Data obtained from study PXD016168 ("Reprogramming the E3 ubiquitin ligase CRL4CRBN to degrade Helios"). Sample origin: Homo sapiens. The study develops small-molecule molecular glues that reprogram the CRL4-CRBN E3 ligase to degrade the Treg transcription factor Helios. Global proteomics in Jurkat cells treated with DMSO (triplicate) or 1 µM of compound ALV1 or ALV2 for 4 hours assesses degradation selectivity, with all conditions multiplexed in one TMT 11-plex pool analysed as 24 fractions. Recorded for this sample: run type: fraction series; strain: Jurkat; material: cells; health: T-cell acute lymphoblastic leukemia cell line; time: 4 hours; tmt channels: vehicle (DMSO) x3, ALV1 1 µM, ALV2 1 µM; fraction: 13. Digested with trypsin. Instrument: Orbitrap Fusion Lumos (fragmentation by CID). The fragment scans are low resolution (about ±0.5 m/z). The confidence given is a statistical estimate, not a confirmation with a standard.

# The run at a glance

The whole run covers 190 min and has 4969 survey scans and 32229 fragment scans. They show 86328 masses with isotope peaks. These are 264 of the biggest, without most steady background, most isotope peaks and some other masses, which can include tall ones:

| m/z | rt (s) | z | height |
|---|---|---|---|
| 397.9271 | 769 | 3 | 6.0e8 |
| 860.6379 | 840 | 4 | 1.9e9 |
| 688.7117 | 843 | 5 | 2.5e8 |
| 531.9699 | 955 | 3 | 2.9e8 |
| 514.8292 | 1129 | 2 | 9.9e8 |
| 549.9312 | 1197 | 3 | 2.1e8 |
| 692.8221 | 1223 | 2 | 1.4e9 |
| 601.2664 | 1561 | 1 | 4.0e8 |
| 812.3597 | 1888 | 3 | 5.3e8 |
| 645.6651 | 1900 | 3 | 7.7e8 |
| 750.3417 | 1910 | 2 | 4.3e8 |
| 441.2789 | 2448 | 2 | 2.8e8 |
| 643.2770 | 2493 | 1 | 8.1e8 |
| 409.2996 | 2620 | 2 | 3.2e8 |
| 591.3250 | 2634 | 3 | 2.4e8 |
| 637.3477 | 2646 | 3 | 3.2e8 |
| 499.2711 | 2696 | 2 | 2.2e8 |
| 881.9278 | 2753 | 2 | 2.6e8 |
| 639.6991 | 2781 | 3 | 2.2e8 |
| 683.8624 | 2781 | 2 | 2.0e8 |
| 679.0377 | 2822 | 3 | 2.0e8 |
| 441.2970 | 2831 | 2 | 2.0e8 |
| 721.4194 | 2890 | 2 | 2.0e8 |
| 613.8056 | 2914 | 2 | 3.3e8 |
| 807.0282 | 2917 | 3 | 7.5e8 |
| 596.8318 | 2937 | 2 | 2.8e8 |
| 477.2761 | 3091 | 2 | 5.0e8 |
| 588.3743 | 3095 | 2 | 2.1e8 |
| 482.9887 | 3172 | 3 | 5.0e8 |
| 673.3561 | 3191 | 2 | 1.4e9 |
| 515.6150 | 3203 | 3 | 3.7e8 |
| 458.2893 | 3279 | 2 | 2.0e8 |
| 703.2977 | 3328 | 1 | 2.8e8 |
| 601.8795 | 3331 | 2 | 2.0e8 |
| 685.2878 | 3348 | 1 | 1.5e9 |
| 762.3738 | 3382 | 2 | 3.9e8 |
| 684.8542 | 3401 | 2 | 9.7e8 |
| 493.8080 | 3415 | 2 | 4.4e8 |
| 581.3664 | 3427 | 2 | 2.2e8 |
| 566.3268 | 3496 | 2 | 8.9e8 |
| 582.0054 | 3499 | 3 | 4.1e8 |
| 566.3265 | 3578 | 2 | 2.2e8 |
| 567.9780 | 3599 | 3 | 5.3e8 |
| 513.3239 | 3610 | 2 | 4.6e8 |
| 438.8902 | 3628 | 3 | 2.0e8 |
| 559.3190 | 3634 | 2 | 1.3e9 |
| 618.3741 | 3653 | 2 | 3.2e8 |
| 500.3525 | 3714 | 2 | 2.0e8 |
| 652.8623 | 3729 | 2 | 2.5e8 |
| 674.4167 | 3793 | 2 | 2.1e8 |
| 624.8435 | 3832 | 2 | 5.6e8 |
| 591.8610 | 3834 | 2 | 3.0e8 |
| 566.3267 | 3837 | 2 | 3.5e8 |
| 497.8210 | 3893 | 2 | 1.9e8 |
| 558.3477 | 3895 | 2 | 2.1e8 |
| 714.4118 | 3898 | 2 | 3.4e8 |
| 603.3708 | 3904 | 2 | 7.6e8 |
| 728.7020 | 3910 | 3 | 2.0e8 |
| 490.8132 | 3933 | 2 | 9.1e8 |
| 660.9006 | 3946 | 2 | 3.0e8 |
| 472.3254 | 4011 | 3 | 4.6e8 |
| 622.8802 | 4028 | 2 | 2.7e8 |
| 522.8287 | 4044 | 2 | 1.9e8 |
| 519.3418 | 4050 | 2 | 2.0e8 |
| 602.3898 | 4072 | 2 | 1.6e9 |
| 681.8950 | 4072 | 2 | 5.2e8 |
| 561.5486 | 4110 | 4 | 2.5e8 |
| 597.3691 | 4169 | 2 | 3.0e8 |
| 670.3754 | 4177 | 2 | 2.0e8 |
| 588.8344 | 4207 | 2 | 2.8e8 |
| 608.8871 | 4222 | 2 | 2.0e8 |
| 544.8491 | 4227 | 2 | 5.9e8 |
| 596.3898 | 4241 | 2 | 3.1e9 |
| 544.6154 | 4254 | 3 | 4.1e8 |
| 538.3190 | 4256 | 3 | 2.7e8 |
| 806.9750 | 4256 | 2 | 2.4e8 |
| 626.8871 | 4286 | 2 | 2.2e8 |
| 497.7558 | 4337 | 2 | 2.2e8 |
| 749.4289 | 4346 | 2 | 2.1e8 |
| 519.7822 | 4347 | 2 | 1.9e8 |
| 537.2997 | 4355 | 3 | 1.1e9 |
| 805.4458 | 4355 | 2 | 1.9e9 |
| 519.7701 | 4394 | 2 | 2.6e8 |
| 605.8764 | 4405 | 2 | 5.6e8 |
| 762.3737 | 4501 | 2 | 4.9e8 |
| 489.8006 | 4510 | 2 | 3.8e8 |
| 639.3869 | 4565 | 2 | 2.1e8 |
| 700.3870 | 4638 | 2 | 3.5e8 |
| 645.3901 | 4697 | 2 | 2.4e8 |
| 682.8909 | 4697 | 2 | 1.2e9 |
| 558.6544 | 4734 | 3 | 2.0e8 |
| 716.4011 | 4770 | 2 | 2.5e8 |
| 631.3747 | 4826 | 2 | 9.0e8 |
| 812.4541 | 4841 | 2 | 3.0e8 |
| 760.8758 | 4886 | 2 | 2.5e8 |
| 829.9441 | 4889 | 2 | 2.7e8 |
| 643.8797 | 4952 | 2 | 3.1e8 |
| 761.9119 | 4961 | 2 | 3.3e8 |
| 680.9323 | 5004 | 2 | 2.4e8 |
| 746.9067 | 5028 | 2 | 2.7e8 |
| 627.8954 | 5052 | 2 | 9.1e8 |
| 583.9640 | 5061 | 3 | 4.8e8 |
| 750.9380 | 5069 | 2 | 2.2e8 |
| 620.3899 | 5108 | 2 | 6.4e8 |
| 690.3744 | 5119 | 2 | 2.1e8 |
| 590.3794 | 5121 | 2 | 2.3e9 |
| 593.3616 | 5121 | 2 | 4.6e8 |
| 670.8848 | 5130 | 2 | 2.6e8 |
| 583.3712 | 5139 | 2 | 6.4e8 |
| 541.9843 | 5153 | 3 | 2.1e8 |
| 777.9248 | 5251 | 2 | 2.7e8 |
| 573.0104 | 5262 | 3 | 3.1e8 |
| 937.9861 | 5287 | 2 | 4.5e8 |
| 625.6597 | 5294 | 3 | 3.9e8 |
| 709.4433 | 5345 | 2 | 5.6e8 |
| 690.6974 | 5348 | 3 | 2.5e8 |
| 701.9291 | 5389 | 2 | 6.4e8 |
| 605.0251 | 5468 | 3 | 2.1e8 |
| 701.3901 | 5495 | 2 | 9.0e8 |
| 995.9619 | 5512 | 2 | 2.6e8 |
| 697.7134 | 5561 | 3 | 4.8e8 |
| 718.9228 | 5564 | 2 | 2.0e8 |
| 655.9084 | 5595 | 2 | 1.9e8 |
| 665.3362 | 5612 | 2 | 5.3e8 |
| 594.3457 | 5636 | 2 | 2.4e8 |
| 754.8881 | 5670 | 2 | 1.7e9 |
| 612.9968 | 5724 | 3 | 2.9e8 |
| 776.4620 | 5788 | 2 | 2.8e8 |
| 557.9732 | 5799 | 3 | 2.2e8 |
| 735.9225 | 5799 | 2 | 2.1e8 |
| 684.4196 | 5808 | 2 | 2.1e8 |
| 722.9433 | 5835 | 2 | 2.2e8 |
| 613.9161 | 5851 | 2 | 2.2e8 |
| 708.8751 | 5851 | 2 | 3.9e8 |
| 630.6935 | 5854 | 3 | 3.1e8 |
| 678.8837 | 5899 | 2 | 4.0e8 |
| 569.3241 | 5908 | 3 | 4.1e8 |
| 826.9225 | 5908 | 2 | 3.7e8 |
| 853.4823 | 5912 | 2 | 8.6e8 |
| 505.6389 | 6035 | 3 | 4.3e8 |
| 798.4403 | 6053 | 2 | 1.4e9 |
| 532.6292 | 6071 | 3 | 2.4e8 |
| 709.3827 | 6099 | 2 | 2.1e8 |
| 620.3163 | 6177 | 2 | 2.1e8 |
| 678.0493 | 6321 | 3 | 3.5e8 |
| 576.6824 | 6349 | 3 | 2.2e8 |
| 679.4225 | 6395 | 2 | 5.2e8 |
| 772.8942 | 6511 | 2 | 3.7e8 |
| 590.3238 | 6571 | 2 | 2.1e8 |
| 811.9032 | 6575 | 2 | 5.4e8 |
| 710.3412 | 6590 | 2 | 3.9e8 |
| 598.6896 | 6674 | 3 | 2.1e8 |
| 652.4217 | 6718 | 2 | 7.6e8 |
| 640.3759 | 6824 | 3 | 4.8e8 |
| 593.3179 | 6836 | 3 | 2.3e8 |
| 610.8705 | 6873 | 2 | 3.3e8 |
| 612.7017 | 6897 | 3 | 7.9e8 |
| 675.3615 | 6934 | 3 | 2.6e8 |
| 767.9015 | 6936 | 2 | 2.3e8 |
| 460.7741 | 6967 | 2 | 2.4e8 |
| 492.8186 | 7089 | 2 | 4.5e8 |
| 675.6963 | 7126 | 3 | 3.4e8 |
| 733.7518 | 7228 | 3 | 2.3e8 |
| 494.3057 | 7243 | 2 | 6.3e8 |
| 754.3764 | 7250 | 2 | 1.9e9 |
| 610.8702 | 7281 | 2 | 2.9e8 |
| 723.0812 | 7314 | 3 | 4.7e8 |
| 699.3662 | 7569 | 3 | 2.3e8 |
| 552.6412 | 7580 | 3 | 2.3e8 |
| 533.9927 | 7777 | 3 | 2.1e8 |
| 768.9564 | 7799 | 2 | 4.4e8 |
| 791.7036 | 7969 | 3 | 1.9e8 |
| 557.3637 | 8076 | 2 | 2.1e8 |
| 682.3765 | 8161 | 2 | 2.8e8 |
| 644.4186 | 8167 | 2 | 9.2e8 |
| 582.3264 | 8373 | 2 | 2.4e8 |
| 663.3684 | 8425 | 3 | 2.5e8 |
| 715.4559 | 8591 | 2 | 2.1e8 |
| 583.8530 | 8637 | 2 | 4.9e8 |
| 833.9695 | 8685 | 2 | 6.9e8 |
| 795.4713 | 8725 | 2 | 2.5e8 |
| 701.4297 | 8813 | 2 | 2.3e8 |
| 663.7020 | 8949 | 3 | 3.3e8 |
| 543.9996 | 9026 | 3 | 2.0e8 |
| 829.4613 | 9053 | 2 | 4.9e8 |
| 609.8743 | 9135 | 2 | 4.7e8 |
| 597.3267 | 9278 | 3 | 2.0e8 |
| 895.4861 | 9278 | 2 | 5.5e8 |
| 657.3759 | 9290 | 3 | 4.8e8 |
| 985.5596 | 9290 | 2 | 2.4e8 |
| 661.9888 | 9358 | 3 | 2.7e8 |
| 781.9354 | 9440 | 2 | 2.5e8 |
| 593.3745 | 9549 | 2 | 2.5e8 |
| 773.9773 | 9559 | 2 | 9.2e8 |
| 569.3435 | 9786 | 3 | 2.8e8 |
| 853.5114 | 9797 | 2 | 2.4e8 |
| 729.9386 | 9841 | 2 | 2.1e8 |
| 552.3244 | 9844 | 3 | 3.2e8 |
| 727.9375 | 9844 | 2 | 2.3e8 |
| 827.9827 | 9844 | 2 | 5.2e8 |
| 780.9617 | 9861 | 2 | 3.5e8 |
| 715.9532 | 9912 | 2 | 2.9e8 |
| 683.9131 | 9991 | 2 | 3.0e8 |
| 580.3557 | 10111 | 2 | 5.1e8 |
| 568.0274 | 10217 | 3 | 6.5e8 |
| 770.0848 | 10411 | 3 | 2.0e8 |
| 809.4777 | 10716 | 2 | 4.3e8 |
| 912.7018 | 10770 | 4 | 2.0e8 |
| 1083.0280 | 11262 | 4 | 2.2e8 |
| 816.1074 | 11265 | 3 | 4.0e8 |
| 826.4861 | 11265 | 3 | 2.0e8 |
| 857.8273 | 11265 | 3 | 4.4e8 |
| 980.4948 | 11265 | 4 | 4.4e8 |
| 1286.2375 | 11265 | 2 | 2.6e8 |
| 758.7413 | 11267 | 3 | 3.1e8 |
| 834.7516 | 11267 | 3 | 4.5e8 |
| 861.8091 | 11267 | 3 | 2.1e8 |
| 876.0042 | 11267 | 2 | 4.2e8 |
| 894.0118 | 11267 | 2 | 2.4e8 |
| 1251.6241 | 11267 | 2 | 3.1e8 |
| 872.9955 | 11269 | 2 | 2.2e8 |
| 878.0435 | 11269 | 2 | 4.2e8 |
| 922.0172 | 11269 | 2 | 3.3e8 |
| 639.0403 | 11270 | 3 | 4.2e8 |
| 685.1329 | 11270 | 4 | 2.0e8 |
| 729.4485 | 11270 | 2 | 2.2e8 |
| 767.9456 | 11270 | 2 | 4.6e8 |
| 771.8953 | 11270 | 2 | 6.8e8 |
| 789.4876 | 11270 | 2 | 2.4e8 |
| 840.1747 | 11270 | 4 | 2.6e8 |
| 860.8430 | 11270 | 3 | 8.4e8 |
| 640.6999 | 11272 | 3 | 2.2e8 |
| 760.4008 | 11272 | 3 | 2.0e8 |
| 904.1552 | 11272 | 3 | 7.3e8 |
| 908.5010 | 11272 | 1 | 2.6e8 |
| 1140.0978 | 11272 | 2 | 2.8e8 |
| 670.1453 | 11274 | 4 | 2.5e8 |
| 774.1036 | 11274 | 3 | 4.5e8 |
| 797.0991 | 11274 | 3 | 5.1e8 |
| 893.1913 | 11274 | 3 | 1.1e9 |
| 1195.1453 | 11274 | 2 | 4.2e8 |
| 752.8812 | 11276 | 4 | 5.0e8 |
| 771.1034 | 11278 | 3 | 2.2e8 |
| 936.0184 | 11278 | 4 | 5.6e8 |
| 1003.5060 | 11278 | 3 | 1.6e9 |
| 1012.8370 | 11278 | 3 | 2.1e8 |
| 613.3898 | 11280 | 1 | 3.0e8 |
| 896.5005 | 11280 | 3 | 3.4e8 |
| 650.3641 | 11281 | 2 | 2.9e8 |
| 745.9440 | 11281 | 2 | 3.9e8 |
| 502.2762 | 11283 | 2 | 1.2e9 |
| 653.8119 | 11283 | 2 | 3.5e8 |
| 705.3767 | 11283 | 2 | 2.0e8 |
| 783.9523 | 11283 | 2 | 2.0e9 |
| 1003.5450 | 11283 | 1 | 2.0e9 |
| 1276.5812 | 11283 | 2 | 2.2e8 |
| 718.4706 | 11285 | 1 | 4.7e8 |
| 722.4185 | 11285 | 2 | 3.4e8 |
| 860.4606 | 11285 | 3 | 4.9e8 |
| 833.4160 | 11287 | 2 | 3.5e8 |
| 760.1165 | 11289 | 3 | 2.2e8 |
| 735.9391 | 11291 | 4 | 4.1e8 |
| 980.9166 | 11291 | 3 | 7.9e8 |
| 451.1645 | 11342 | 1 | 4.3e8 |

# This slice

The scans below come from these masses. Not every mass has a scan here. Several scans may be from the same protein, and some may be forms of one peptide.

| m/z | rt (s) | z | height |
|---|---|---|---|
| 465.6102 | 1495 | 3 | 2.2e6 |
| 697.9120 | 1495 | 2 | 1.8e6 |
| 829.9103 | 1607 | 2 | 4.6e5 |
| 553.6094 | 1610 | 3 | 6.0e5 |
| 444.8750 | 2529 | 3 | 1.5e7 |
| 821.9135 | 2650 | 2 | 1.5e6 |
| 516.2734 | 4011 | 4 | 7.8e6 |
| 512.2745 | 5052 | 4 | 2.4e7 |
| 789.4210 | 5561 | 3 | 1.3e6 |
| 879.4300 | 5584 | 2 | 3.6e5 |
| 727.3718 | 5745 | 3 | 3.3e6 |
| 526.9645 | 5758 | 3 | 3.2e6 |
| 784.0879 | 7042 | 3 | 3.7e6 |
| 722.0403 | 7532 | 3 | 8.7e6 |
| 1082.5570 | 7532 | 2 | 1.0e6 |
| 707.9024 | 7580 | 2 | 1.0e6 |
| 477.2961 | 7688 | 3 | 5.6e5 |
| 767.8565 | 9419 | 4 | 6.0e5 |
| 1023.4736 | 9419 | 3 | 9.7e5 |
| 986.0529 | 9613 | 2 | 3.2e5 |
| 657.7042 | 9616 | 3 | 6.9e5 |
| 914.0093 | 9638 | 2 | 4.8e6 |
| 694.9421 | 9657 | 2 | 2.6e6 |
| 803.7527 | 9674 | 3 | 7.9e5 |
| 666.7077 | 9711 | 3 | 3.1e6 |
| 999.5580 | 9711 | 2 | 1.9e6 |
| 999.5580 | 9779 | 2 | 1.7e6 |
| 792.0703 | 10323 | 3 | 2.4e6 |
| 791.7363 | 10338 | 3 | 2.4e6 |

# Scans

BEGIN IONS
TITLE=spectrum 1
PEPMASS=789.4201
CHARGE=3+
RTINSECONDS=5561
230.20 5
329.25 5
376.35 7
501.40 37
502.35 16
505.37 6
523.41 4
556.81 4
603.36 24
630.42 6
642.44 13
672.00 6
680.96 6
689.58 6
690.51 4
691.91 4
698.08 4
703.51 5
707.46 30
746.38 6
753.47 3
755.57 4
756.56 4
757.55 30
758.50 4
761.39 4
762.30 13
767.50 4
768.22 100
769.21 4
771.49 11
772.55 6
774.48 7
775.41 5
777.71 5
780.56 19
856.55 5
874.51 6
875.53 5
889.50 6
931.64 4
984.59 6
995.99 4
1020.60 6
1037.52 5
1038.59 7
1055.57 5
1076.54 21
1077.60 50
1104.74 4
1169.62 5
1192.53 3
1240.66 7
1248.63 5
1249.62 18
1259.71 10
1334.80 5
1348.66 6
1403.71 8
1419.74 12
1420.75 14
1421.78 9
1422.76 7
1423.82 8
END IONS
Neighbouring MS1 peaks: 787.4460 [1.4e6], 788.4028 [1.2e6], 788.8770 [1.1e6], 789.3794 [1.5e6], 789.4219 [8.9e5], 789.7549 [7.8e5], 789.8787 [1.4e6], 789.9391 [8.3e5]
Proposed peptides:
1) (tmt)-EAAGTM(ox)TLSQFQTLHEK(tmt) (almost certain)
Source protein: RNA-binding protein 41 (RBM41, Q96IZ5)
Interpreted peaks: y1 = 376.35; y2 = 505.37; y3 = 642.44; y4 = 755.57; y5 = 856.55; y6 = 984.59; y8 = 1259.71; y8++ = 630.42; b3 = 501.40; b8 = 1020.60; b11++ = 691.91; b15++ = 931.64; b7-H2O = 889.50; b3 isotope = 502.35

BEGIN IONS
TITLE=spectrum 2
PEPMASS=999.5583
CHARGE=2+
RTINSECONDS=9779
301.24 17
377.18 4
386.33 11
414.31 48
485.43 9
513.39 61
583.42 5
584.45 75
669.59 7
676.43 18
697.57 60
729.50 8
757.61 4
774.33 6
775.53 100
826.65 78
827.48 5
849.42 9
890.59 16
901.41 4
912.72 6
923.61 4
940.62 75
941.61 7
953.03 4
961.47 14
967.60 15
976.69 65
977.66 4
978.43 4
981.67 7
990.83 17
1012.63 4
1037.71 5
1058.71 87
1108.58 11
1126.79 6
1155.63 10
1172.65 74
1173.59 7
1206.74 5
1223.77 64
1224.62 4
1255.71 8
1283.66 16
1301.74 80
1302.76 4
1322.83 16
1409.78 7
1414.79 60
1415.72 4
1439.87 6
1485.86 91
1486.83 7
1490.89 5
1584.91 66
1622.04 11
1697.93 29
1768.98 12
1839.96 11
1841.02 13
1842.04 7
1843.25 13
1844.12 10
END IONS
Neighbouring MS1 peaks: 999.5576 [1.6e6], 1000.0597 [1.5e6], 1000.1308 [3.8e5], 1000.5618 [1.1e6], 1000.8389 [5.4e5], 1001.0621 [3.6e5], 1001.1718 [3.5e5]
Proposed peptides:
1) (tmt)-AIVAIENPADVSVISS(fo)R (about even)
2) (tmt)-AIVAIENPADVSVIS(fo)SR (about even)
Source protein: Small ribosomal subunit protein uS2 (RPSA, P08865) (or a close relative)
Interpreted peaks under the best match: y3 = 377.18; y6 = 676.43; y7 = 775.53; y8 = 890.59; y9 = 961.47; y10 = 1058.71; y11 = 1172.65; y12 = 1301.74; y13 = 1414.79; y14 = 1485.86; y15 = 1584.91; y16 = 1697.93; y16++ = 849.42; b1 = 301.24; b2 = 414.31; b3 = 513.39; b4 = 584.45; b5 = 697.57; b6 = 826.65; b7 = 940.62; b8 = 1037.71; b9 = 1108.58; b10 = 1223.77; b11 = 1322.83; b12 = 1409.78; b14 = 1622.04; y7-H2O = 757.61; y11-NH3 = 1155.63; y12-H2O = 1283.66; b7-NH3 = 923.61; b10-NH3 = 1206.74; b13-H2O = 1490.89; a2 = 386.33; a3 = 485.43; a5 = 669.59; a7 = 912.72; prec-H2O++ = 990.83; b6 isotope = 827.48; b7 isotope = 941.61; y11 isotope = 1173.59; b10 isotope = 1224.62; y12 isotope = 1302.76; y13 isotope = 1415.72; y14 isotope = 1486.83

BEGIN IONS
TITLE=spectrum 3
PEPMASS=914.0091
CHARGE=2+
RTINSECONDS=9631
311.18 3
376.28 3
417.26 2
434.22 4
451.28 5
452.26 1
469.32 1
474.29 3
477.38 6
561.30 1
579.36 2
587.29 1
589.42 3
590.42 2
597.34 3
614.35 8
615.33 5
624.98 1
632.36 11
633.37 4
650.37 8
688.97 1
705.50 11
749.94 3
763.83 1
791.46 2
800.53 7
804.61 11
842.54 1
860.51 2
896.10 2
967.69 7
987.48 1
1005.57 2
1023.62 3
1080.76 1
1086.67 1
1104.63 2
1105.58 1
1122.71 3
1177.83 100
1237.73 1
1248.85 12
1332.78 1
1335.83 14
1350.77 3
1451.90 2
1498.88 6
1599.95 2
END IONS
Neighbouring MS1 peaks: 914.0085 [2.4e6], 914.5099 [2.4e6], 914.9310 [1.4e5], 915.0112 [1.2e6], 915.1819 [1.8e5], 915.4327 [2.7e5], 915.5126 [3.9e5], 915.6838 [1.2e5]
Proposed peptides:
1) NLTYSAPLYVDITK(tmt) (almost certain)
Source protein: DNA-directed RNA polymerase II subunit RPB2 (POLR2B, P30876)
Interpreted peaks: y1 = 376.28; y2 = 477.38; y4 = 705.50; y5 = 804.61; y6 = 967.69; y8 = 1177.83; y8++ = 589.42; y9 = 1248.85; y10 = 1335.83; y11 = 1498.88; y11++ = 749.94; y12++ = 800.53; b5 = 579.36; b6 = 650.37; b8 = 860.51; b9 = 1023.62; b10 = 1122.71; b11 = 1237.73; b12 = 1350.77; b13 = 1451.90; b3-H2O = 311.18; b4-H2O = 474.29; b5-H2O = 561.30; b6-H2O = 632.36; b8-H2O = 842.54; b9-H2O = 1005.57; b10-H2O = 1104.63; b12-H2O = 1332.78

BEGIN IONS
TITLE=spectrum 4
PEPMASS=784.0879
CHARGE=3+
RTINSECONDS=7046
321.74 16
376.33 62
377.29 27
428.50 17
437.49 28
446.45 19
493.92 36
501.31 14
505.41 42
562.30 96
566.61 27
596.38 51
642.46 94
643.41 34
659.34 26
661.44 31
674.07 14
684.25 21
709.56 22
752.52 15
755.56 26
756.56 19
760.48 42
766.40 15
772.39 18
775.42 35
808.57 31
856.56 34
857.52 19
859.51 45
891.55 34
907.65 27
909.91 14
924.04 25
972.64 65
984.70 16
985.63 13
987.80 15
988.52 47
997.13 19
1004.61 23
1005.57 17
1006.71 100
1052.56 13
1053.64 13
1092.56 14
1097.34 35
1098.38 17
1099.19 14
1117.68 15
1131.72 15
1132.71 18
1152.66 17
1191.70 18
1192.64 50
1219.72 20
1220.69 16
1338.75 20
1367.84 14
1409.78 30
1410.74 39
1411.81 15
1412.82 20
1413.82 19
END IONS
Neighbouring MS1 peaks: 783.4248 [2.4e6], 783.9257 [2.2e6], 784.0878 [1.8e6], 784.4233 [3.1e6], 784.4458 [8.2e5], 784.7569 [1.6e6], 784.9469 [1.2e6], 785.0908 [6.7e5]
Compared with scan 1, the neutral mass is about 16.00 Da lighter. Shared peaks include scan 1's b3, y1, y2, y3, y4, y5 and y6. Moved by the same mass, divided by the ion's charge: that scan's b8 to 1004.61, b11++ to 684.25.
Proposed peptides:
1) (tmt)-EAAGTMTLSQFQTLHEK(tmt) (almost certain)
Source protein: RNA-binding protein 41 (RBM41, Q96IZ5)
Interpreted peaks: y1 = 376.33; y2 = 505.41; y3 = 642.46; y3++ = 321.74; y4 = 755.56; y5 = 856.56; y6 = 984.70; y7 = 1131.72; y7++ = 566.61; y9++ = 674.07; b3 = 501.31; b5 = 659.34; b7 = 891.55; b7++ = 446.45; b8 = 1004.61; b10 = 1219.72; b11++ = 684.25; b8-H2O++ = 493.92; y3 isotope = 643.41; y5 isotope = 857.52; b8 isotope = 1005.57; b10 isotope = 1220.69

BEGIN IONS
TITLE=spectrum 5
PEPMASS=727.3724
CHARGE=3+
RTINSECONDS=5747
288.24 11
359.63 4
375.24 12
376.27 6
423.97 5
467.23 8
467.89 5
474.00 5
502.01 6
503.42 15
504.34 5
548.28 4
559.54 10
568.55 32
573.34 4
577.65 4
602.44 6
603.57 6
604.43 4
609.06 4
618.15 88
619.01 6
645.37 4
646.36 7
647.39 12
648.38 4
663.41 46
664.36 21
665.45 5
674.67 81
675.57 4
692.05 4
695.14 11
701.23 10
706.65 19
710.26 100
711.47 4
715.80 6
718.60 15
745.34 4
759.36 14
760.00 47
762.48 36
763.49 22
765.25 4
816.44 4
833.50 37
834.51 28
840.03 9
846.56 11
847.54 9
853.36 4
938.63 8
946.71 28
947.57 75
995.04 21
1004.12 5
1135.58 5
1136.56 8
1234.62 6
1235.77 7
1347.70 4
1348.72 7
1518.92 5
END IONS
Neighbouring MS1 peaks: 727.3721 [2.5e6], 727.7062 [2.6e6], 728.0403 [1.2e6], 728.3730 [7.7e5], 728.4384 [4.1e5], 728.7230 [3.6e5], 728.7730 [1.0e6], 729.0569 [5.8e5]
Proposed peptides:
1) (tmt)-GNM(ox)VAQSSDVIAVC(cam)QSLR (almost certain)
Source protein: MMS19 nucleotide excision repair protein homolog (MMS19, Q96T76)
Interpreted peaks: y2 = 288.24; y3 = 375.24; y4 = 503.42; y5 = 663.41; y6 = 762.48; y7 = 833.50; y8 = 946.71; y8++ = 474.00; b3 = 548.28; b4 = 647.39; b5 = 718.60; b6 = 846.56; b9 = 1135.58; b9++ = 568.55; b10 = 1234.62; b10++ = 618.15; b11 = 1347.70; b11++ = 674.67; b12++ = 710.26; b13++ = 759.36; y5-H2O = 645.37; y5-NH3 = 646.36; y7-NH3 = 816.44; b9-H2O++ = 559.54; b10-H2O++ = 609.06; b12-H2O++ = 701.23; y4 isotope = 504.34; b4 isotope = 648.38; y5 isotope = 664.36; y6 isotope = 763.49

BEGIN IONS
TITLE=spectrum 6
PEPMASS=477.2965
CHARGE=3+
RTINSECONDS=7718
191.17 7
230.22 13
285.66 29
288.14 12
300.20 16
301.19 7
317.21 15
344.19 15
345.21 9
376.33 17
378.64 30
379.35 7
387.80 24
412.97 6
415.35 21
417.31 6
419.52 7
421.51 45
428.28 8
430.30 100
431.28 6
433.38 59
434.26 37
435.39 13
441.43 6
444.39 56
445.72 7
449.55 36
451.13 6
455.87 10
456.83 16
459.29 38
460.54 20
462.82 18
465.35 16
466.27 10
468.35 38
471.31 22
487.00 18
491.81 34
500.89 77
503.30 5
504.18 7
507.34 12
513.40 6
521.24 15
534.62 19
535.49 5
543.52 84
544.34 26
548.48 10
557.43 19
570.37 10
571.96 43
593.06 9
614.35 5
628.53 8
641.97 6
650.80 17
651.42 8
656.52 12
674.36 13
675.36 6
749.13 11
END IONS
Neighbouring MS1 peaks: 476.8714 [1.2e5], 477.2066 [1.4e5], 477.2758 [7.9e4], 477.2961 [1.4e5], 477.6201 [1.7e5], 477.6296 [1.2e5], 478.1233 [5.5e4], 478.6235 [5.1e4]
Proposed peptides:
1) TWEK(tmt)LLLAAR (almost certain)
Source protein: Small ribosomal subunit protein uS2 (RPSA, P08865) (or a close relative)
Interpreted peaks: y3 = 317.21; y4 = 430.30; y5 = 543.52; y6 = 656.52; y7++ = 507.34; y8++ = 571.96; b2 = 288.14; b3 = 417.31; b4++ = 387.80; b5++ = 444.39; b6++ = 500.89; b7++ = 557.43; b8++ = 593.06; b9++ = 628.53; y3-NH3 = 300.20; b7-H2O++ = 548.48; prec-H2O+++ = 471.31; y4 isotope = 431.28; y5 isotope = 544.34

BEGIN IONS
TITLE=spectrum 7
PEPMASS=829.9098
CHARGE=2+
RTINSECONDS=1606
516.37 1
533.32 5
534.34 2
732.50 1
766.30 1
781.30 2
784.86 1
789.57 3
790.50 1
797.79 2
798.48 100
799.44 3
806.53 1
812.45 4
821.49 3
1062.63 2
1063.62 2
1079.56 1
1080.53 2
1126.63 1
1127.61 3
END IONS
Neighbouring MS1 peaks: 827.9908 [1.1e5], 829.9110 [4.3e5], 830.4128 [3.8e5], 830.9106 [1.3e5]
Proposed peptides:
1) (tmt)-TSDC(cam)IGSEGM(ox)K(tmt) (highly likely)
Source protein: AT-rich interactive domain-containing protein 4A (ARID4A, P29374)
Interpreted peaks: b3 = 533.32; b8 = 1079.56; b3 isotope = 534.34

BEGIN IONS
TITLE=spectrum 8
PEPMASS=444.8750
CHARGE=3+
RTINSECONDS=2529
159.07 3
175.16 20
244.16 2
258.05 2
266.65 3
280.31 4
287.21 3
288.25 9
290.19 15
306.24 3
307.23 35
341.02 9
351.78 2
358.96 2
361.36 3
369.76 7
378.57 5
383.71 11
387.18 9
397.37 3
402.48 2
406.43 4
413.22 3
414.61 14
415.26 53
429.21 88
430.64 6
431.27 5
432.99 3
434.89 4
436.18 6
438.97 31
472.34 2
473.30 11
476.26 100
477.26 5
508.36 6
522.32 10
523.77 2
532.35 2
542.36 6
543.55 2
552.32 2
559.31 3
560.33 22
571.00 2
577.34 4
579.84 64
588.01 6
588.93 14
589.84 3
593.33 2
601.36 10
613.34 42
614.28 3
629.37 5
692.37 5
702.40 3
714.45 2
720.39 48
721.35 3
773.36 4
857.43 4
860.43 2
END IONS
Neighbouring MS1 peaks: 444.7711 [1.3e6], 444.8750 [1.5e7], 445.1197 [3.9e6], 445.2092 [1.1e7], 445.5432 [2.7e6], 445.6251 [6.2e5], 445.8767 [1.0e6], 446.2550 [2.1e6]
Proposed peptides:
1) (tmt)-GWSC(cam)HWDR (almost certain)
Source protein: Formin-binding protein 4 (FNBP4, Q8N3X1)
Interpreted peaks: y1 = 175.16; y2 = 290.19; y3 = 476.26; y4 = 613.34; y4++ = 307.23; y5 = 773.36; y5++ = 387.18; y6 = 860.43; y6++ = 430.64; b1 = 287.21; b2 = 473.30; b3 = 560.33; b4 = 720.39; b5 = 857.43; b5++ = 429.21; b6++ = 522.32; b7++ = 579.84; b3-H2O = 542.36; b4-H2O = 702.40; a3 = 532.35; prec-H2O+++ = 438.97; imm W = 159.07; y3 isotope = 477.26; b3-H2O isotope = 543.55; y4 isotope = 614.28; b4 isotope = 721.35

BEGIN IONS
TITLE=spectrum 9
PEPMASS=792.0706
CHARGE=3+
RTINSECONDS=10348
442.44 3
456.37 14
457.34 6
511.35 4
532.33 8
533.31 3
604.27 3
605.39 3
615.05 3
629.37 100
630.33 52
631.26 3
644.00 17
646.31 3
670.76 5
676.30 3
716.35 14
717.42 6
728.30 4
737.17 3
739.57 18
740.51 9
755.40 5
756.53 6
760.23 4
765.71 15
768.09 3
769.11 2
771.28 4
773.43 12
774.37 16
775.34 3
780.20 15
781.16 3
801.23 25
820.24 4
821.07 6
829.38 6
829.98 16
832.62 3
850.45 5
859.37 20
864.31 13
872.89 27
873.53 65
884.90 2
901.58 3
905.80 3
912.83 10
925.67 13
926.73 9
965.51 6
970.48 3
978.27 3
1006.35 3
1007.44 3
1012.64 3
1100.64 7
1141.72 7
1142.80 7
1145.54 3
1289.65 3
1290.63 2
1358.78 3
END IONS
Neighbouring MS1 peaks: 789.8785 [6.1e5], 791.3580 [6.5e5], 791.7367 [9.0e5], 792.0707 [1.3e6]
Proposed peptides:
1) (tmt)-LLPSVWSESEDGAGSPPPYR as its M+1 isotope (almost certain)
Source protein: Methyl-CpG-binding domain protein 1 (MBD1, Q9UIS9)
Interpreted peaks: y4 = 532.33; y5 = 629.37; y6 = 716.35; y7 = 773.43; y9 = 901.58; y11 = 1145.54; b2 = 456.37; b5 = 739.57; b6 = 925.67; b7 = 1012.64; b8 = 1141.72; b12++ = 765.71; b13++ = 801.23; b15++ = 872.89; y7-H2O = 755.40; b2 isotope = 457.34; y4 isotope = 533.31; y5 isotope = 630.33; y6 isotope = 717.42; b5 isotope = 740.51; b6 isotope = 926.73

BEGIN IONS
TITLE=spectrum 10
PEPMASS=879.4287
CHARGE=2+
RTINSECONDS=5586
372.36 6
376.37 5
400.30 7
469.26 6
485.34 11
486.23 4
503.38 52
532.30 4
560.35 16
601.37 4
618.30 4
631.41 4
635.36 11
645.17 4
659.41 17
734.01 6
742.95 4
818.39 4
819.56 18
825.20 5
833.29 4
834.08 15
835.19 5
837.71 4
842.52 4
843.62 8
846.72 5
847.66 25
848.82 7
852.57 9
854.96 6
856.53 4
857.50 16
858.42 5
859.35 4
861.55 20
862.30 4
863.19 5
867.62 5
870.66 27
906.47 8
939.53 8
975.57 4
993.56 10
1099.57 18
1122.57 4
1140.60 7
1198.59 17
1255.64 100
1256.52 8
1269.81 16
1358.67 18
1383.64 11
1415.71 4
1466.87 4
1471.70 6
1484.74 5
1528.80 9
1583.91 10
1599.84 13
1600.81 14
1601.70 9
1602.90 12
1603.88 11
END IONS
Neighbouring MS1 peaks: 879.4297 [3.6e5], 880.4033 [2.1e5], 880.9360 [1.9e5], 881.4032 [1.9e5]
Proposed peptides:
1) (tmt)-GLC(cam)VC(cam)SSFDQTVR (almost certain)
Source protein: Dynein axonemal assembly factor 10 (DNAAF10, Q96MX6)
Interpreted peaks: y4 = 503.38; y5 = 618.30; y7 = 852.57; y8 = 939.53; y9 = 1099.57; y10 = 1198.59; y11 = 1358.67; y12 = 1471.70; b2 = 400.30; b3 = 560.35; b4 = 659.41; b5 = 819.56; b6 = 906.47; b7 = 993.56; b8 = 1140.60; b9 = 1255.64; b10 = 1383.64; b11 = 1484.74; b12 = 1583.91; y4-H2O = 485.34; y5-NH3 = 601.37; b7-H2O = 975.57; b8-H2O = 1122.57; b11-H2O = 1466.87; a2 = 372.36; a3 = 532.30; a4 = 631.41; prec-H2O++ = 870.66; y4-H2O isotope = 486.23; b9 isotope = 1256.52

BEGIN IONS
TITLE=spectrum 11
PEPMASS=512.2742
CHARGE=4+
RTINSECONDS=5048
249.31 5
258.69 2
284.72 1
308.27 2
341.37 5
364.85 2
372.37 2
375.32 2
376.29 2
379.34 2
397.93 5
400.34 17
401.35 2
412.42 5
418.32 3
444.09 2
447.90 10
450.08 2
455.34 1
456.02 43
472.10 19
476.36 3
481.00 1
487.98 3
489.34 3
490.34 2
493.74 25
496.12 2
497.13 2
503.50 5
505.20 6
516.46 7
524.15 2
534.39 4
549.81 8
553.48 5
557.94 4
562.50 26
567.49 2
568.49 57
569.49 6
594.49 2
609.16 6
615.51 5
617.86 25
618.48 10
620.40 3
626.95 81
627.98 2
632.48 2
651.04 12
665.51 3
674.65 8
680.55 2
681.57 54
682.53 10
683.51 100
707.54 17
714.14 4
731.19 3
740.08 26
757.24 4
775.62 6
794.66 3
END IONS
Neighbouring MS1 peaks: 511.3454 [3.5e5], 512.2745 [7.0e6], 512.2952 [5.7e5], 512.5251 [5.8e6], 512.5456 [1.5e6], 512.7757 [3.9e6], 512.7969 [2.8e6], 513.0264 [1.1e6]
Proposed peptides:
1) (tmt)-GIPALIENDHHMNSIR (almost certain)
Source protein: Glycogen debranching enzyme (AGL, P35573)
Interpreted peaks: y3 = 375.32; y4 = 489.34; y5 = 620.40; y7++ = 447.90; y9++ = 562.50; y10++ = 626.95; y11++ = 683.51; y11+++ = 456.02; y12++ = 740.08; y12+++ = 493.74; y13++ = 775.62; y14+++ = 549.81; b2 = 400.34; b4 = 568.49; b5 = 681.57; b6 = 794.66; y10-H2O++ = 617.86; y11-H2O++ = 674.65; a2 = 372.37; b2 isotope = 401.35; b4 isotope = 569.49; b5 isotope = 682.53

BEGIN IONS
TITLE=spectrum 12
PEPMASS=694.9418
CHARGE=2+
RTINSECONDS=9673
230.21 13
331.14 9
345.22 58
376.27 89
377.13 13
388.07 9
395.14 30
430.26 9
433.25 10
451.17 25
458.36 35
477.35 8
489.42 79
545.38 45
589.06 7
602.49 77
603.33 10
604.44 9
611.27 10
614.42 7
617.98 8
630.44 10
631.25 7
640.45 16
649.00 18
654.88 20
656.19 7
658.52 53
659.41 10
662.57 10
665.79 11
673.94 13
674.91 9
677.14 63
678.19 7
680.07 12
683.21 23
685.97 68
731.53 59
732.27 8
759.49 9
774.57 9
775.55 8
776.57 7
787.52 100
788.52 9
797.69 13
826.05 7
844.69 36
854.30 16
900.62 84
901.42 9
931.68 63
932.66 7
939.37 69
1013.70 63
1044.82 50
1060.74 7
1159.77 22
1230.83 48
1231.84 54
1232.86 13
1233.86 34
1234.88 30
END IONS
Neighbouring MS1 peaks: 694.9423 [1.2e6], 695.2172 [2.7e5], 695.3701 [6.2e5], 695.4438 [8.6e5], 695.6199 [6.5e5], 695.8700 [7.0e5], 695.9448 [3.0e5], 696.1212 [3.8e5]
Proposed peptides:
1) (tmt)-DLSLEIIK(tmt) (almost certain)
Source protein: AT-rich interactive domain-containing protein 4A (ARID4A, P29374)
Interpreted peaks: y1 = 376.27; y2 = 489.42; y3 = 602.49; y4 = 731.53; y5 = 844.69; y6 = 931.68; y7 = 1044.82; b1 = 345.22; b2 = 458.36; b3 = 545.38; b4 = 658.52; b5 = 787.52; b6 = 900.62; b7 = 1013.70; b4-H2O = 640.45; a2 = 430.26; a4 = 630.44; a5 = 759.49; prec-H2O++ = 685.97; y1 isotope = 377.13; y3 isotope = 603.33; b4 isotope = 659.41; b5 isotope = 788.52; b6 isotope = 901.42; y6 isotope = 932.66

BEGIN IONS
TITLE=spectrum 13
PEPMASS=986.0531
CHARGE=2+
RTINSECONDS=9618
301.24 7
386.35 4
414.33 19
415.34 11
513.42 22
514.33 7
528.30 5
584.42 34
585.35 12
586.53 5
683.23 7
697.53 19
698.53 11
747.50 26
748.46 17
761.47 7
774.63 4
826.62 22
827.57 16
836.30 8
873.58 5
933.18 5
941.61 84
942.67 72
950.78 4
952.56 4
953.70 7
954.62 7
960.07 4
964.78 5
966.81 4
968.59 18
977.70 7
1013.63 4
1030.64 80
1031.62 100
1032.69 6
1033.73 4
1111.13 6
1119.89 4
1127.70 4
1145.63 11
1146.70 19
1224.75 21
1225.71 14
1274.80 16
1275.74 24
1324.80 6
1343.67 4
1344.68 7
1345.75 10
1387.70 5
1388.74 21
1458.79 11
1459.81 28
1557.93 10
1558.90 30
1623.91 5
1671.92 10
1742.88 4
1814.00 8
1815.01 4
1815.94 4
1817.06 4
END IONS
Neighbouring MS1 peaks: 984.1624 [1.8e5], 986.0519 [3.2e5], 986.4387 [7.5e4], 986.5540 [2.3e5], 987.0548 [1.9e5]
Proposed peptides:
1) (tmt)-AIVAIEN(deam)PADVSVISSR (almost certain)
Source protein: Small ribosomal subunit protein uS2 (RPSA, P08865) (or a close relative)
Interpreted peaks: y7 = 747.50; y10 = 1030.64; y11 = 1145.63; y12 = 1274.80; y13 = 1387.70; y14 = 1458.79; y15 = 1557.93; y16++ = 836.30; b1 = 301.24; b2 = 414.33; b3 = 513.42; b4 = 584.42; b5 = 697.53; b6 = 826.62; b7 = 941.61; b10 = 1224.75; y10-NH3 = 1013.63; y11-H2O = 1127.70; a2 = 386.35; b3 isotope = 514.33; b4 isotope = 585.35; b5 isotope = 698.53; b10 isotope = 1225.71

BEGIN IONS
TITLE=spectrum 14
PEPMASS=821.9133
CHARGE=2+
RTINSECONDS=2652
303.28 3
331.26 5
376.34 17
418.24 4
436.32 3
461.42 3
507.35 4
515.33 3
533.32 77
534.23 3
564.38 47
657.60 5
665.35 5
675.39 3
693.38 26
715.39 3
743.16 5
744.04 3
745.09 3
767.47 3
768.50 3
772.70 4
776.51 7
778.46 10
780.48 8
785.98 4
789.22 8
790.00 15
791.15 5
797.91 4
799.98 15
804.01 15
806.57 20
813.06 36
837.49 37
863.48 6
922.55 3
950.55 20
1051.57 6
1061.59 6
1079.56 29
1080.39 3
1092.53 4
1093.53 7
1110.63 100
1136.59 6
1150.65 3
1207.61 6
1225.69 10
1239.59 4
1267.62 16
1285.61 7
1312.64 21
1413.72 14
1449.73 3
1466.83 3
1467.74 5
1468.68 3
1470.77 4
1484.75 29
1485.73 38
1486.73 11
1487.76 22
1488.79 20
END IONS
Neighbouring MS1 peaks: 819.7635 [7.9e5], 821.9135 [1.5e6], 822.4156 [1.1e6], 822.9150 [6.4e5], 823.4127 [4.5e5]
Proposed peptides:
1) (tmt)-TSDC(cam)IGSEGMK(tmt) (almost certain)
Source protein: AT-rich interactive domain-containing protein 4A (ARID4A, P29374)
Interpreted peaks: y1 = 376.34; y2 = 507.35; y3 = 564.38; y5 = 780.48; y6 = 837.49; y8 = 1110.63; y9 = 1225.69; y10 = 1312.64; b1 = 331.26; b2 = 418.24; b3 = 533.32; b5 = 806.57; b6 = 863.48; b8 = 1079.56; b9 = 1136.59; b10 = 1267.62; y8-H2O = 1092.53; y8-NH3 = 1093.53; y9-H2O = 1207.61; b3-H2O = 515.33; b8-H2O = 1061.59; a1 = 303.28; a4 = 665.35; a5 = 778.46; a7 = 922.55; a8 = 1051.57; a10 = 1239.59; b4 or y4 = 693.38; y7 or b7 = 950.55; prec-H2O++ = 813.06; b3 isotope = 534.23; b8 isotope = 1080.39

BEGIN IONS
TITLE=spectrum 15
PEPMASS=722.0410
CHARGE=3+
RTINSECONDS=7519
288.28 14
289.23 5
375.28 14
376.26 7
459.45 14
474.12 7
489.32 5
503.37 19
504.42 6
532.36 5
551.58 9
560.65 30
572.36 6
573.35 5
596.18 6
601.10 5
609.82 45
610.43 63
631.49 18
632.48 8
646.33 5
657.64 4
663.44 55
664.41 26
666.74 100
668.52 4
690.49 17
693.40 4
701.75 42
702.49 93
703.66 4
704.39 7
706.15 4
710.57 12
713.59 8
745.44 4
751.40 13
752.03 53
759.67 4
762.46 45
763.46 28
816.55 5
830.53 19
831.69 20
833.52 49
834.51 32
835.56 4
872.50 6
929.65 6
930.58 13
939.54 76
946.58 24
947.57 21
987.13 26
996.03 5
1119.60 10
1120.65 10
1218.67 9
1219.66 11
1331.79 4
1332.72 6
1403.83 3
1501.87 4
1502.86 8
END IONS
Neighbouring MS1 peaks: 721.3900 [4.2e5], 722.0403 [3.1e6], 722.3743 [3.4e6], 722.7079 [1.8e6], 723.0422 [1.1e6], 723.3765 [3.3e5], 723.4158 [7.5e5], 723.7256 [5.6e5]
Relative to scan 5, the neutral mass is about 15.99 Da lighter. Recurring here: scan 5's y2, y3, y4, y5, y6, y7 and y8. Moved by the same mass: that scan's b3 to 532.36, b4 to 631.49, b5 to 702.49, b6 to 830.53, b9 to 1119.60.
Proposed peptides:
1) (tmt)-GNMVAQSSDVIAVC(cam)QSLR (almost certain)
Source protein: MMS19 nucleotide excision repair protein homolog (MMS19, Q96T76)
Interpreted peaks: y2 = 288.28; y3 = 375.28; y4 = 503.37; y5 = 663.44; y6 = 762.46; y7 = 833.52; y8 = 946.58; b3 = 532.36; b4 = 631.49; b5 = 702.49; b6 = 830.53; b7++ = 459.45; b9 = 1119.60; b9++ = 560.65; b10 = 1218.67; b10++ = 609.82; b11 = 1331.79; b11++ = 666.74; b12++ = 701.75; b13 = 1501.87; b13++ = 751.40; b14++ = 831.69; y5-NH3 = 646.33; y6-NH3 = 745.44; y7-NH3 = 816.55; y8-NH3 = 929.65; b9-H2O++ = 551.58; b10-H2O++ = 601.10; b11-H2O++ = 657.64; b4 isotope = 632.48; y5 isotope = 664.41; b5 isotope = 703.66; y6 isotope = 763.46; y7 isotope = 834.51

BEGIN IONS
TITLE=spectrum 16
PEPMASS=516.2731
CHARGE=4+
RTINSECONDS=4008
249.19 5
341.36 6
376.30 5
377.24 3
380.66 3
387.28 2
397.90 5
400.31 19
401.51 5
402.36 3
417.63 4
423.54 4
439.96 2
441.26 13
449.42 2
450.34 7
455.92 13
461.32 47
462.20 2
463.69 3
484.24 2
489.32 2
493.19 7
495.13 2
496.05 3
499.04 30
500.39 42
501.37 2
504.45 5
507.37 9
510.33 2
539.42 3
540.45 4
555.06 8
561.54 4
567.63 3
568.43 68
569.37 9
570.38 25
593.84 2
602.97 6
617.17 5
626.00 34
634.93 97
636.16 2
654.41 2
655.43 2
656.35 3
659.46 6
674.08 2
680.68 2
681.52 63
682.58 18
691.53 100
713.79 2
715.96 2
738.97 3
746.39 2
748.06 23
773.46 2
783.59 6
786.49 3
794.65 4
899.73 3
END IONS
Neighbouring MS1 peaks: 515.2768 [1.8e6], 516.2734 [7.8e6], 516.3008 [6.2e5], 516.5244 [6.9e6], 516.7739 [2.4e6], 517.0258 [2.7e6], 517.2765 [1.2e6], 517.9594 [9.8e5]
Compared with scan 11, the neutral mass is about 16.00 Da heavier. The peaks in common include that scan's b2, b4, b5, b6 and y4. Shifted by that mass, divided by the ion's charge: scan 11's y7++ to 455.92, y9++ to 570.38, y10++ to 634.93, y11++ to 691.53, y11+++ to 461.32.
Proposed peptides:
1) (tmt)-GIPALIENDHHM(ox)NSIR (almost certain)
Source protein: Glycogen debranching enzyme (AGL, P35573)
Interpreted peaks: y4 = 489.32; y6 = 773.46; y7++ = 455.92; y9++ = 570.38; y10++ = 634.93; y11++ = 691.53; y11+++ = 461.32; y12++ = 748.06; y12+++ = 499.04; y13++ = 783.59; b2 = 400.31; b4 = 568.43; b5 = 681.52; b6 = 794.65; y10-H2O++ = 626.00; b2 isotope = 401.51; b4 isotope = 569.37; b5 isotope = 682.58

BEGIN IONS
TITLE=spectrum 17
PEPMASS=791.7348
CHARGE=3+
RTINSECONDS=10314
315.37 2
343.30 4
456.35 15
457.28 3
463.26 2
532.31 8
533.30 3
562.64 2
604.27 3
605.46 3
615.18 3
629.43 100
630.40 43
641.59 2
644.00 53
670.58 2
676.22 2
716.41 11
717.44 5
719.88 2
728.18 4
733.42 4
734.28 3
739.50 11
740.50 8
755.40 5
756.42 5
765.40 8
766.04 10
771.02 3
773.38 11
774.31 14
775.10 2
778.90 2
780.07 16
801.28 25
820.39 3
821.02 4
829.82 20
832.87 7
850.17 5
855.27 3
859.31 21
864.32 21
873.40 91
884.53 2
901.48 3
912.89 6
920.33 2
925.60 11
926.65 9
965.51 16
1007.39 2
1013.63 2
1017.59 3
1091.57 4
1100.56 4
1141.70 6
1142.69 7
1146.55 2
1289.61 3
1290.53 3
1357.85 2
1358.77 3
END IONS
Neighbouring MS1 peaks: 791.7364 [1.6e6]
Proposed peptides:
1) (tmt)-LLPSVWSESEDGAGSPPPYR (almost certain)
Source protein: Methyl-CpG-binding domain protein 1 (MBD1, Q9UIS9)
Interpreted peaks: y4 = 532.31; y5 = 629.43; y6 = 716.41; y7 = 773.38; y9 = 901.48; b1 = 343.30; b2 = 456.35; b5 = 739.50; b6 = 925.60; b8 = 1141.70; b10 = 1357.85; b12++ = 765.40; b13++ = 801.28; b14++ = 829.82; b15++ = 873.40; y7-H2O = 755.40; b14-H2O++ = 820.39; b2 isotope = 457.28; y4 isotope = 533.30; y5 isotope = 630.40; y6 isotope = 717.44

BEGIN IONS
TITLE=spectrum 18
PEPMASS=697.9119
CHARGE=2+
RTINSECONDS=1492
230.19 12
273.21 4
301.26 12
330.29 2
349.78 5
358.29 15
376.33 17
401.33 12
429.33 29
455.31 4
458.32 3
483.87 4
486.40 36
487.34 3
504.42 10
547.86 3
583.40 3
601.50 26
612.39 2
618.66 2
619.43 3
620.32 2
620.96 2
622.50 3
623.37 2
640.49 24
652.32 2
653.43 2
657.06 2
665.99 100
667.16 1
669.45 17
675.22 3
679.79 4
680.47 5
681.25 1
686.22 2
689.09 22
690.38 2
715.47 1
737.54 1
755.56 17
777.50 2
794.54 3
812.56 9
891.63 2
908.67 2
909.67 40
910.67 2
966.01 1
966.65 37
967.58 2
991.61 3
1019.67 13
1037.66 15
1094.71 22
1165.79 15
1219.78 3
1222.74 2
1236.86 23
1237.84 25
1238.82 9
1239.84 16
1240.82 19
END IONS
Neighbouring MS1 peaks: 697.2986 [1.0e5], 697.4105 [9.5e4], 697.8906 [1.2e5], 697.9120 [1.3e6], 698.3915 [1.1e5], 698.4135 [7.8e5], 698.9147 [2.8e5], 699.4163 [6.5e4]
Proposed peptides:
1) (tmt)-AGAGPGGPPQK(tmt) (almost certain)
Source protein: U3 small nucleolar RNA-associated protein 18 homolog (UTP18, Q9Y5J1)
Interpreted peaks: y1 = 376.33; y2 = 504.42; y3 = 601.50; y5 = 755.56; y6 = 812.56; y7 = 909.67; y7++ = 455.31; y8 = 966.65; y8++ = 483.87; y9 = 1037.66; y10 = 1094.71; y10++ = 547.86; b1 = 301.26; b2 = 358.29; b3 = 429.33; b4 = 486.40; b5 = 583.40; b6 = 640.49; b8 = 794.54; b10 = 1019.67; b6-H2O = 622.50; a1 = 273.21; a2 = 330.29; a3 = 401.33; a4 = 458.32; a6 = 612.39; a7 = 669.45; a10 = 991.61; prec-H2O++ = 689.09; y7 isotope = 910.67; y8 isotope = 967.58

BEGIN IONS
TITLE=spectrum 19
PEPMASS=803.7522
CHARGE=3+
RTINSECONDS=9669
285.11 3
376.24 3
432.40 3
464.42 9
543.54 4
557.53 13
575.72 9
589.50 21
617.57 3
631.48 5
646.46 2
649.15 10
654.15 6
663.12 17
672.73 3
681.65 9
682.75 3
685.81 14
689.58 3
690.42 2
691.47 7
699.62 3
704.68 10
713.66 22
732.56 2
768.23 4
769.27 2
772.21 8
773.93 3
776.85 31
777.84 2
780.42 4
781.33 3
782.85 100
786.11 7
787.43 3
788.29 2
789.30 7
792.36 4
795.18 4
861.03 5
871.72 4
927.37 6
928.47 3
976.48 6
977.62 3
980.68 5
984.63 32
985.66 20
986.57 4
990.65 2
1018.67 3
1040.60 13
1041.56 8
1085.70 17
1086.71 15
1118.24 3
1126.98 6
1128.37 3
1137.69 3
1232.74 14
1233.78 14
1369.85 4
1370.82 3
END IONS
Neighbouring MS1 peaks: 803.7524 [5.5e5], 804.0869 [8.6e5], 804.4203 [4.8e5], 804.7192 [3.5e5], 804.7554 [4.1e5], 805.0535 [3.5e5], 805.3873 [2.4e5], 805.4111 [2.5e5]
Proposed peptides:
1) (tmt)-ESGYNM(ox)IHFTPLQTLGLSR (almost certain)
Source protein: Glycogen debranching enzyme (AGL, P35573)
Interpreted peaks: y4 = 432.40; y6 = 646.46; y9 = 984.63; y10 = 1085.70; y10++ = 543.54; y11 = 1232.74; y12 = 1369.85; y12++ = 685.81; b5 = 780.42; b6 = 927.37; b6++ = 464.42; b7 = 1040.60; b8++ = 589.50; b9++ = 663.12; b10++ = 713.66; b18++ = 1118.24; b10-H2O++ or b10-NH3++ = 704.68; b6 isotope = 928.47; y9 isotope = 985.66; b7 isotope = 1041.56; y12 isotope = 1370.82

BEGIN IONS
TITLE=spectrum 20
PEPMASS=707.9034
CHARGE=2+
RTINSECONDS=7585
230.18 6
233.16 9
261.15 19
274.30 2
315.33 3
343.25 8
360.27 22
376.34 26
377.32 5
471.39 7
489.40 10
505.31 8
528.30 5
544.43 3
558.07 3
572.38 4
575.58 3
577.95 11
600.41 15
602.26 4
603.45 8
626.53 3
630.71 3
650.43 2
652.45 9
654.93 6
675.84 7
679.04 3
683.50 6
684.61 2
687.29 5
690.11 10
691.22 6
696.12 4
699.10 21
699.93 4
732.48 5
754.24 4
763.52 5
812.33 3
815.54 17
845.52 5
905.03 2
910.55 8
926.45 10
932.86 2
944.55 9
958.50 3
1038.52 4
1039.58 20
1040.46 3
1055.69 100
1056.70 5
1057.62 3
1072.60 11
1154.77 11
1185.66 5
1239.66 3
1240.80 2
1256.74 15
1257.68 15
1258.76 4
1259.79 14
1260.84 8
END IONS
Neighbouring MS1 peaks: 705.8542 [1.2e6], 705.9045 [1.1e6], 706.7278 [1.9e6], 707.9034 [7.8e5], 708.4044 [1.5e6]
Proposed peptides:
1) (tmt)-LQEYFEK(tmt) (almost certain)
Source protein: Protein PTHB1 (BBS9, Q3SYG4)
Interpreted peaks: y1 = 376.34; y2 = 505.31; y3 = 652.45; y4 = 815.54; y5 = 944.55; y6 = 1072.60; b1 = 343.25; b2 = 471.39; b3 = 600.41; b4 = 763.52; b5 = 910.55; b6 = 1039.58; y5-H2O = 926.45; y6-NH3 = 1055.69; a1 = 315.33; a3 = 572.38; prec-H2O++ = 699.10; y1 isotope = 377.32; b6 isotope = 1040.46; y6-NH3 isotope = 1056.70

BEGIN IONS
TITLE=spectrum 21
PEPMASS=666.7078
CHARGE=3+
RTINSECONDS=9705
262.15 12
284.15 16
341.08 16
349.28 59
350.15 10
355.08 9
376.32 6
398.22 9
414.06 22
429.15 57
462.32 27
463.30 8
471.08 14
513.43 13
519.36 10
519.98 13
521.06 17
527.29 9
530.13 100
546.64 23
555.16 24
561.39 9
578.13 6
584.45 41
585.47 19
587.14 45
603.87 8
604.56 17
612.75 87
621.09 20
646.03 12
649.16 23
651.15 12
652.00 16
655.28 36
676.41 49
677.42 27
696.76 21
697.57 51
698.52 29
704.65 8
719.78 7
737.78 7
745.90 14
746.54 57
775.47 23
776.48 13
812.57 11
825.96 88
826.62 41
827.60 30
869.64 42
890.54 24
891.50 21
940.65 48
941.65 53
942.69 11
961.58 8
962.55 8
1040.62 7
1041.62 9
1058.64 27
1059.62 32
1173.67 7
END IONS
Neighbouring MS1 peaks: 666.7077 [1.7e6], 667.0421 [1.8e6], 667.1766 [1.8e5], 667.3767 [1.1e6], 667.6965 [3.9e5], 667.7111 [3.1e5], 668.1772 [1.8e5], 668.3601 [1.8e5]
Compared with scan 13, this peptide measures about 27.01 Da heavier. Shared peaks include scan 13's b3, b4, b5 and b6.
Proposed peptides:
1) (tmt)-AIVAIENPADVS(fo)VISSR (highly likely)
Source protein: Small ribosomal subunit protein uS2 (RPSA, P08865) (or a close relative)
Interpreted peaks: y2 = 262.15; y3 = 349.28; y4 = 462.32; y5 = 561.39; y6 = 676.41; y7 = 775.47; y8 = 890.54; y9 = 961.58; y10 = 1058.64; y10++ = 530.13; y11++ = 587.14; b3 = 513.43; b4 = 584.45; b5 = 697.57; b6 = 826.62; b7 = 940.65; b8++ = 519.36; b9++ = 555.16; b10++ = 612.75; b12++ = 719.78; b14++ = 825.96; y10-H2O = 1040.62; y10-NH3 = 1041.62; y3 isotope = 350.15; y4 isotope = 463.30; b4 isotope = 585.47; y6 isotope = 677.42; b5 isotope = 698.52; y7 isotope = 776.48

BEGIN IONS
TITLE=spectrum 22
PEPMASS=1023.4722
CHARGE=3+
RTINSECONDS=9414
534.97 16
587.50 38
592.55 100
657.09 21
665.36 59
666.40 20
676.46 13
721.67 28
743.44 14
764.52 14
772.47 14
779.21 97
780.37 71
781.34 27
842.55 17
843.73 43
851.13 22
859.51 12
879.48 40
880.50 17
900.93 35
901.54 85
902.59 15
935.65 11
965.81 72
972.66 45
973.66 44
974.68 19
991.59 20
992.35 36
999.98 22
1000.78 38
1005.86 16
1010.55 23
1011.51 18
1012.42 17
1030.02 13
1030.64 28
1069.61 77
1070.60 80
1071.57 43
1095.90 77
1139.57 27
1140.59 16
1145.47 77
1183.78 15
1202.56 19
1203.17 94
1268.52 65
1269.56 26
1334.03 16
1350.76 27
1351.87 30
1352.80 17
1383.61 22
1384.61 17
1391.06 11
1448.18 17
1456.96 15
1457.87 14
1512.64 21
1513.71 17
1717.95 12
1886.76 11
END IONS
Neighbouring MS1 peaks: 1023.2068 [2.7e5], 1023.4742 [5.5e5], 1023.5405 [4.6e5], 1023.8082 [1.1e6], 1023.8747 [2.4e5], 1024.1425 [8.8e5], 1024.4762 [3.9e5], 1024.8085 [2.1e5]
Proposed peptides:
1) (tmt)-K(tmt)PVWVDEEDEDEEMVDMMNNR (almost certain)
Source protein: U3 small nucleolar RNA-associated protein 18 homolog (UTP18, Q9Y5J1)
Interpreted peaks: y5 = 665.36; y6 = 780.37; y7 = 879.48; y8 = 1010.55; y9 = 1139.57; y10 = 1268.52; y11 = 1383.61; y12 = 1512.64; y16++ = 1000.78; b1 = 587.50; b5++ = 534.97; b6 = 1183.78; b6++ = 592.55; b7++ = 657.09; b8++ = 721.67; b9++ = 779.21; b10++ = 843.73; b11++ = 900.93; b12++ = 965.81; b13++ = 1030.02; b14++ = 1095.90; b15++ = 1145.47; b16++ = 1202.56; b18++ = 1334.03; b19++ = 1391.06; y5 isotope = 666.40; y6 isotope = 781.34; y7 isotope = 880.50; y8 isotope = 1011.51; y9 isotope = 1140.59; y10 isotope = 1269.56; y11 isotope = 1384.61; y12 isotope = 1513.71

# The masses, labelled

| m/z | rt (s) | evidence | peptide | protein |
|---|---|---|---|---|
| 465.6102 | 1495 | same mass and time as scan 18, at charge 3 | (tmt)-AGAGPGGPPQK(tmt) | UTP18 |
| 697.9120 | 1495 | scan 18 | (tmt)-AGAGPGGPPQK(tmt) | UTP18 |
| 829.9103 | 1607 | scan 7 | (tmt)-TSDC(cam)IGSEGM(ox)K(tmt) | ARID4A |
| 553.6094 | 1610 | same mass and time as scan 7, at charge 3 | (tmt)-TSDC(cam)IGSEGM(ox)K(tmt) | ARID4A |
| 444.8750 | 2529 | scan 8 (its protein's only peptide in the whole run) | (tmt)-GWSC(cam)HWDR | FNBP4 (rests on one peptide) |
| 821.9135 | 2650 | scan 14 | (tmt)-TSDC(cam)IGSEGMK(tmt) | ARID4A |
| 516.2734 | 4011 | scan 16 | (tmt)-GIPALIENDHHM(ox)NSIR | AGL |
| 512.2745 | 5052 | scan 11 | (tmt)-GIPALIENDHHMNSIR | AGL |
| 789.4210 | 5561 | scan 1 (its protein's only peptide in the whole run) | (tmt)-EAAGTM(ox)TLSQFQTLHEK(tmt) | RBM41 (rests on one peptide) |
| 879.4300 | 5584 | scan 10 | (tmt)-GLC(cam)VC(cam)SSFDQTVR | DNAAF10 |
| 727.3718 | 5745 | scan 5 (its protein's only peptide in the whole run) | (tmt)-GNM(ox)VAQSSDVIAVC(cam)QSLR | MMS19 (rests on one peptide) |
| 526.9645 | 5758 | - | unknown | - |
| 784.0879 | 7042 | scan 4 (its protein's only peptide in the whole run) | (tmt)-EAAGTMTLSQFQTLHEK(tmt) | RBM41 (rests on one peptide) |
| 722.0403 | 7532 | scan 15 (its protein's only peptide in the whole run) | (tmt)-GNMVAQSSDVIAVC(cam)QSLR | MMS19 (rests on one peptide) |
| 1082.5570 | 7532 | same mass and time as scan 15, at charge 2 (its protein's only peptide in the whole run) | (tmt)-GNMVAQSSDVIAVC(cam)QSLR | MMS19 (rests on one peptide) |
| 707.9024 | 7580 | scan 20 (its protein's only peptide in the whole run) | (tmt)-LQEYFEK(tmt) | BBS9 (rests on one peptide) |
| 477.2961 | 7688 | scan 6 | TWEK(tmt)LLLAAR | RPSA (or a close relative) |
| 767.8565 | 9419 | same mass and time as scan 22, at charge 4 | (tmt)-K(tmt)PVWVDEEDEDEEMVDMMNNR | UTP18 |
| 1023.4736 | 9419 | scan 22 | (tmt)-K(tmt)PVWVDEEDEDEEMVDMMNNR | UTP18 |
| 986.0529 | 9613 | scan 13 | (tmt)-AIVAIEN(deam)PADVSVISSR | RPSA (or a close relative) |
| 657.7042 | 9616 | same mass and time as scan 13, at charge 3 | (tmt)-AIVAIEN(deam)PADVSVISSR | RPSA (or a close relative) |
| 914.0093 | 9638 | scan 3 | NLTYSAPLYVDITK(tmt) | POLR2B |
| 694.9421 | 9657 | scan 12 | (tmt)-DLSLEIIK(tmt) | ARID4A |
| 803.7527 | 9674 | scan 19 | (tmt)-ESGYNM(ox)IHFTPLQTLGLSR | AGL |
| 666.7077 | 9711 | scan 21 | (tmt)-AIVAIENPADVS(fo)VISSR | RPSA (or a close relative) |
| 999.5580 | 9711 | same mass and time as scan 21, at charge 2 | (tmt)-AIVAIENPADVS(fo)VISSR | RPSA (or a close relative) |
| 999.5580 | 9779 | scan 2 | (tmt)-AIVAIENPADVSVISS(fo)R (site uncertain) | RPSA (or a close relative) |
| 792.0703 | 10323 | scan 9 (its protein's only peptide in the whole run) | (tmt)-LLPSVWSESEDGAGSPPPYR as its M+1 isotope | MBD1 (rests on one peptide) |
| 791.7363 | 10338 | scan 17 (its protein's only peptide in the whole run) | (tmt)-LLPSVWSESEDGAGSPPPYR | MBD1 (rests on one peptide) |

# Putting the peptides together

- Scans 2, 6, 13 and 21: 2 peptides of Small ribosomal subunit protein uS2 (RPSA, P08865). These scans cover residues 54-80 of its 295 residues. Each could also come from a close relative.
- Scans 7, 12 and 14: 2 peptides of AT-rich interactive domain-containing protein 4A (ARID4A, P29374). These scans cover residues 801-808 and 886-896 of its 1257 residues.
- Scans 11, 16 and 19: 2 peptides of Glycogen debranching enzyme (AGL, P35573). These scans cover residues 152-170 and 270-285 of its 1532 residues.
- Scans 18 and 22: 2 peptides of U3 small nucleolar RNA-associated protein 18 homolog (UTP18, Q9Y5J1). These scans cover residues 31-41 and 139-159 of its 556 residues.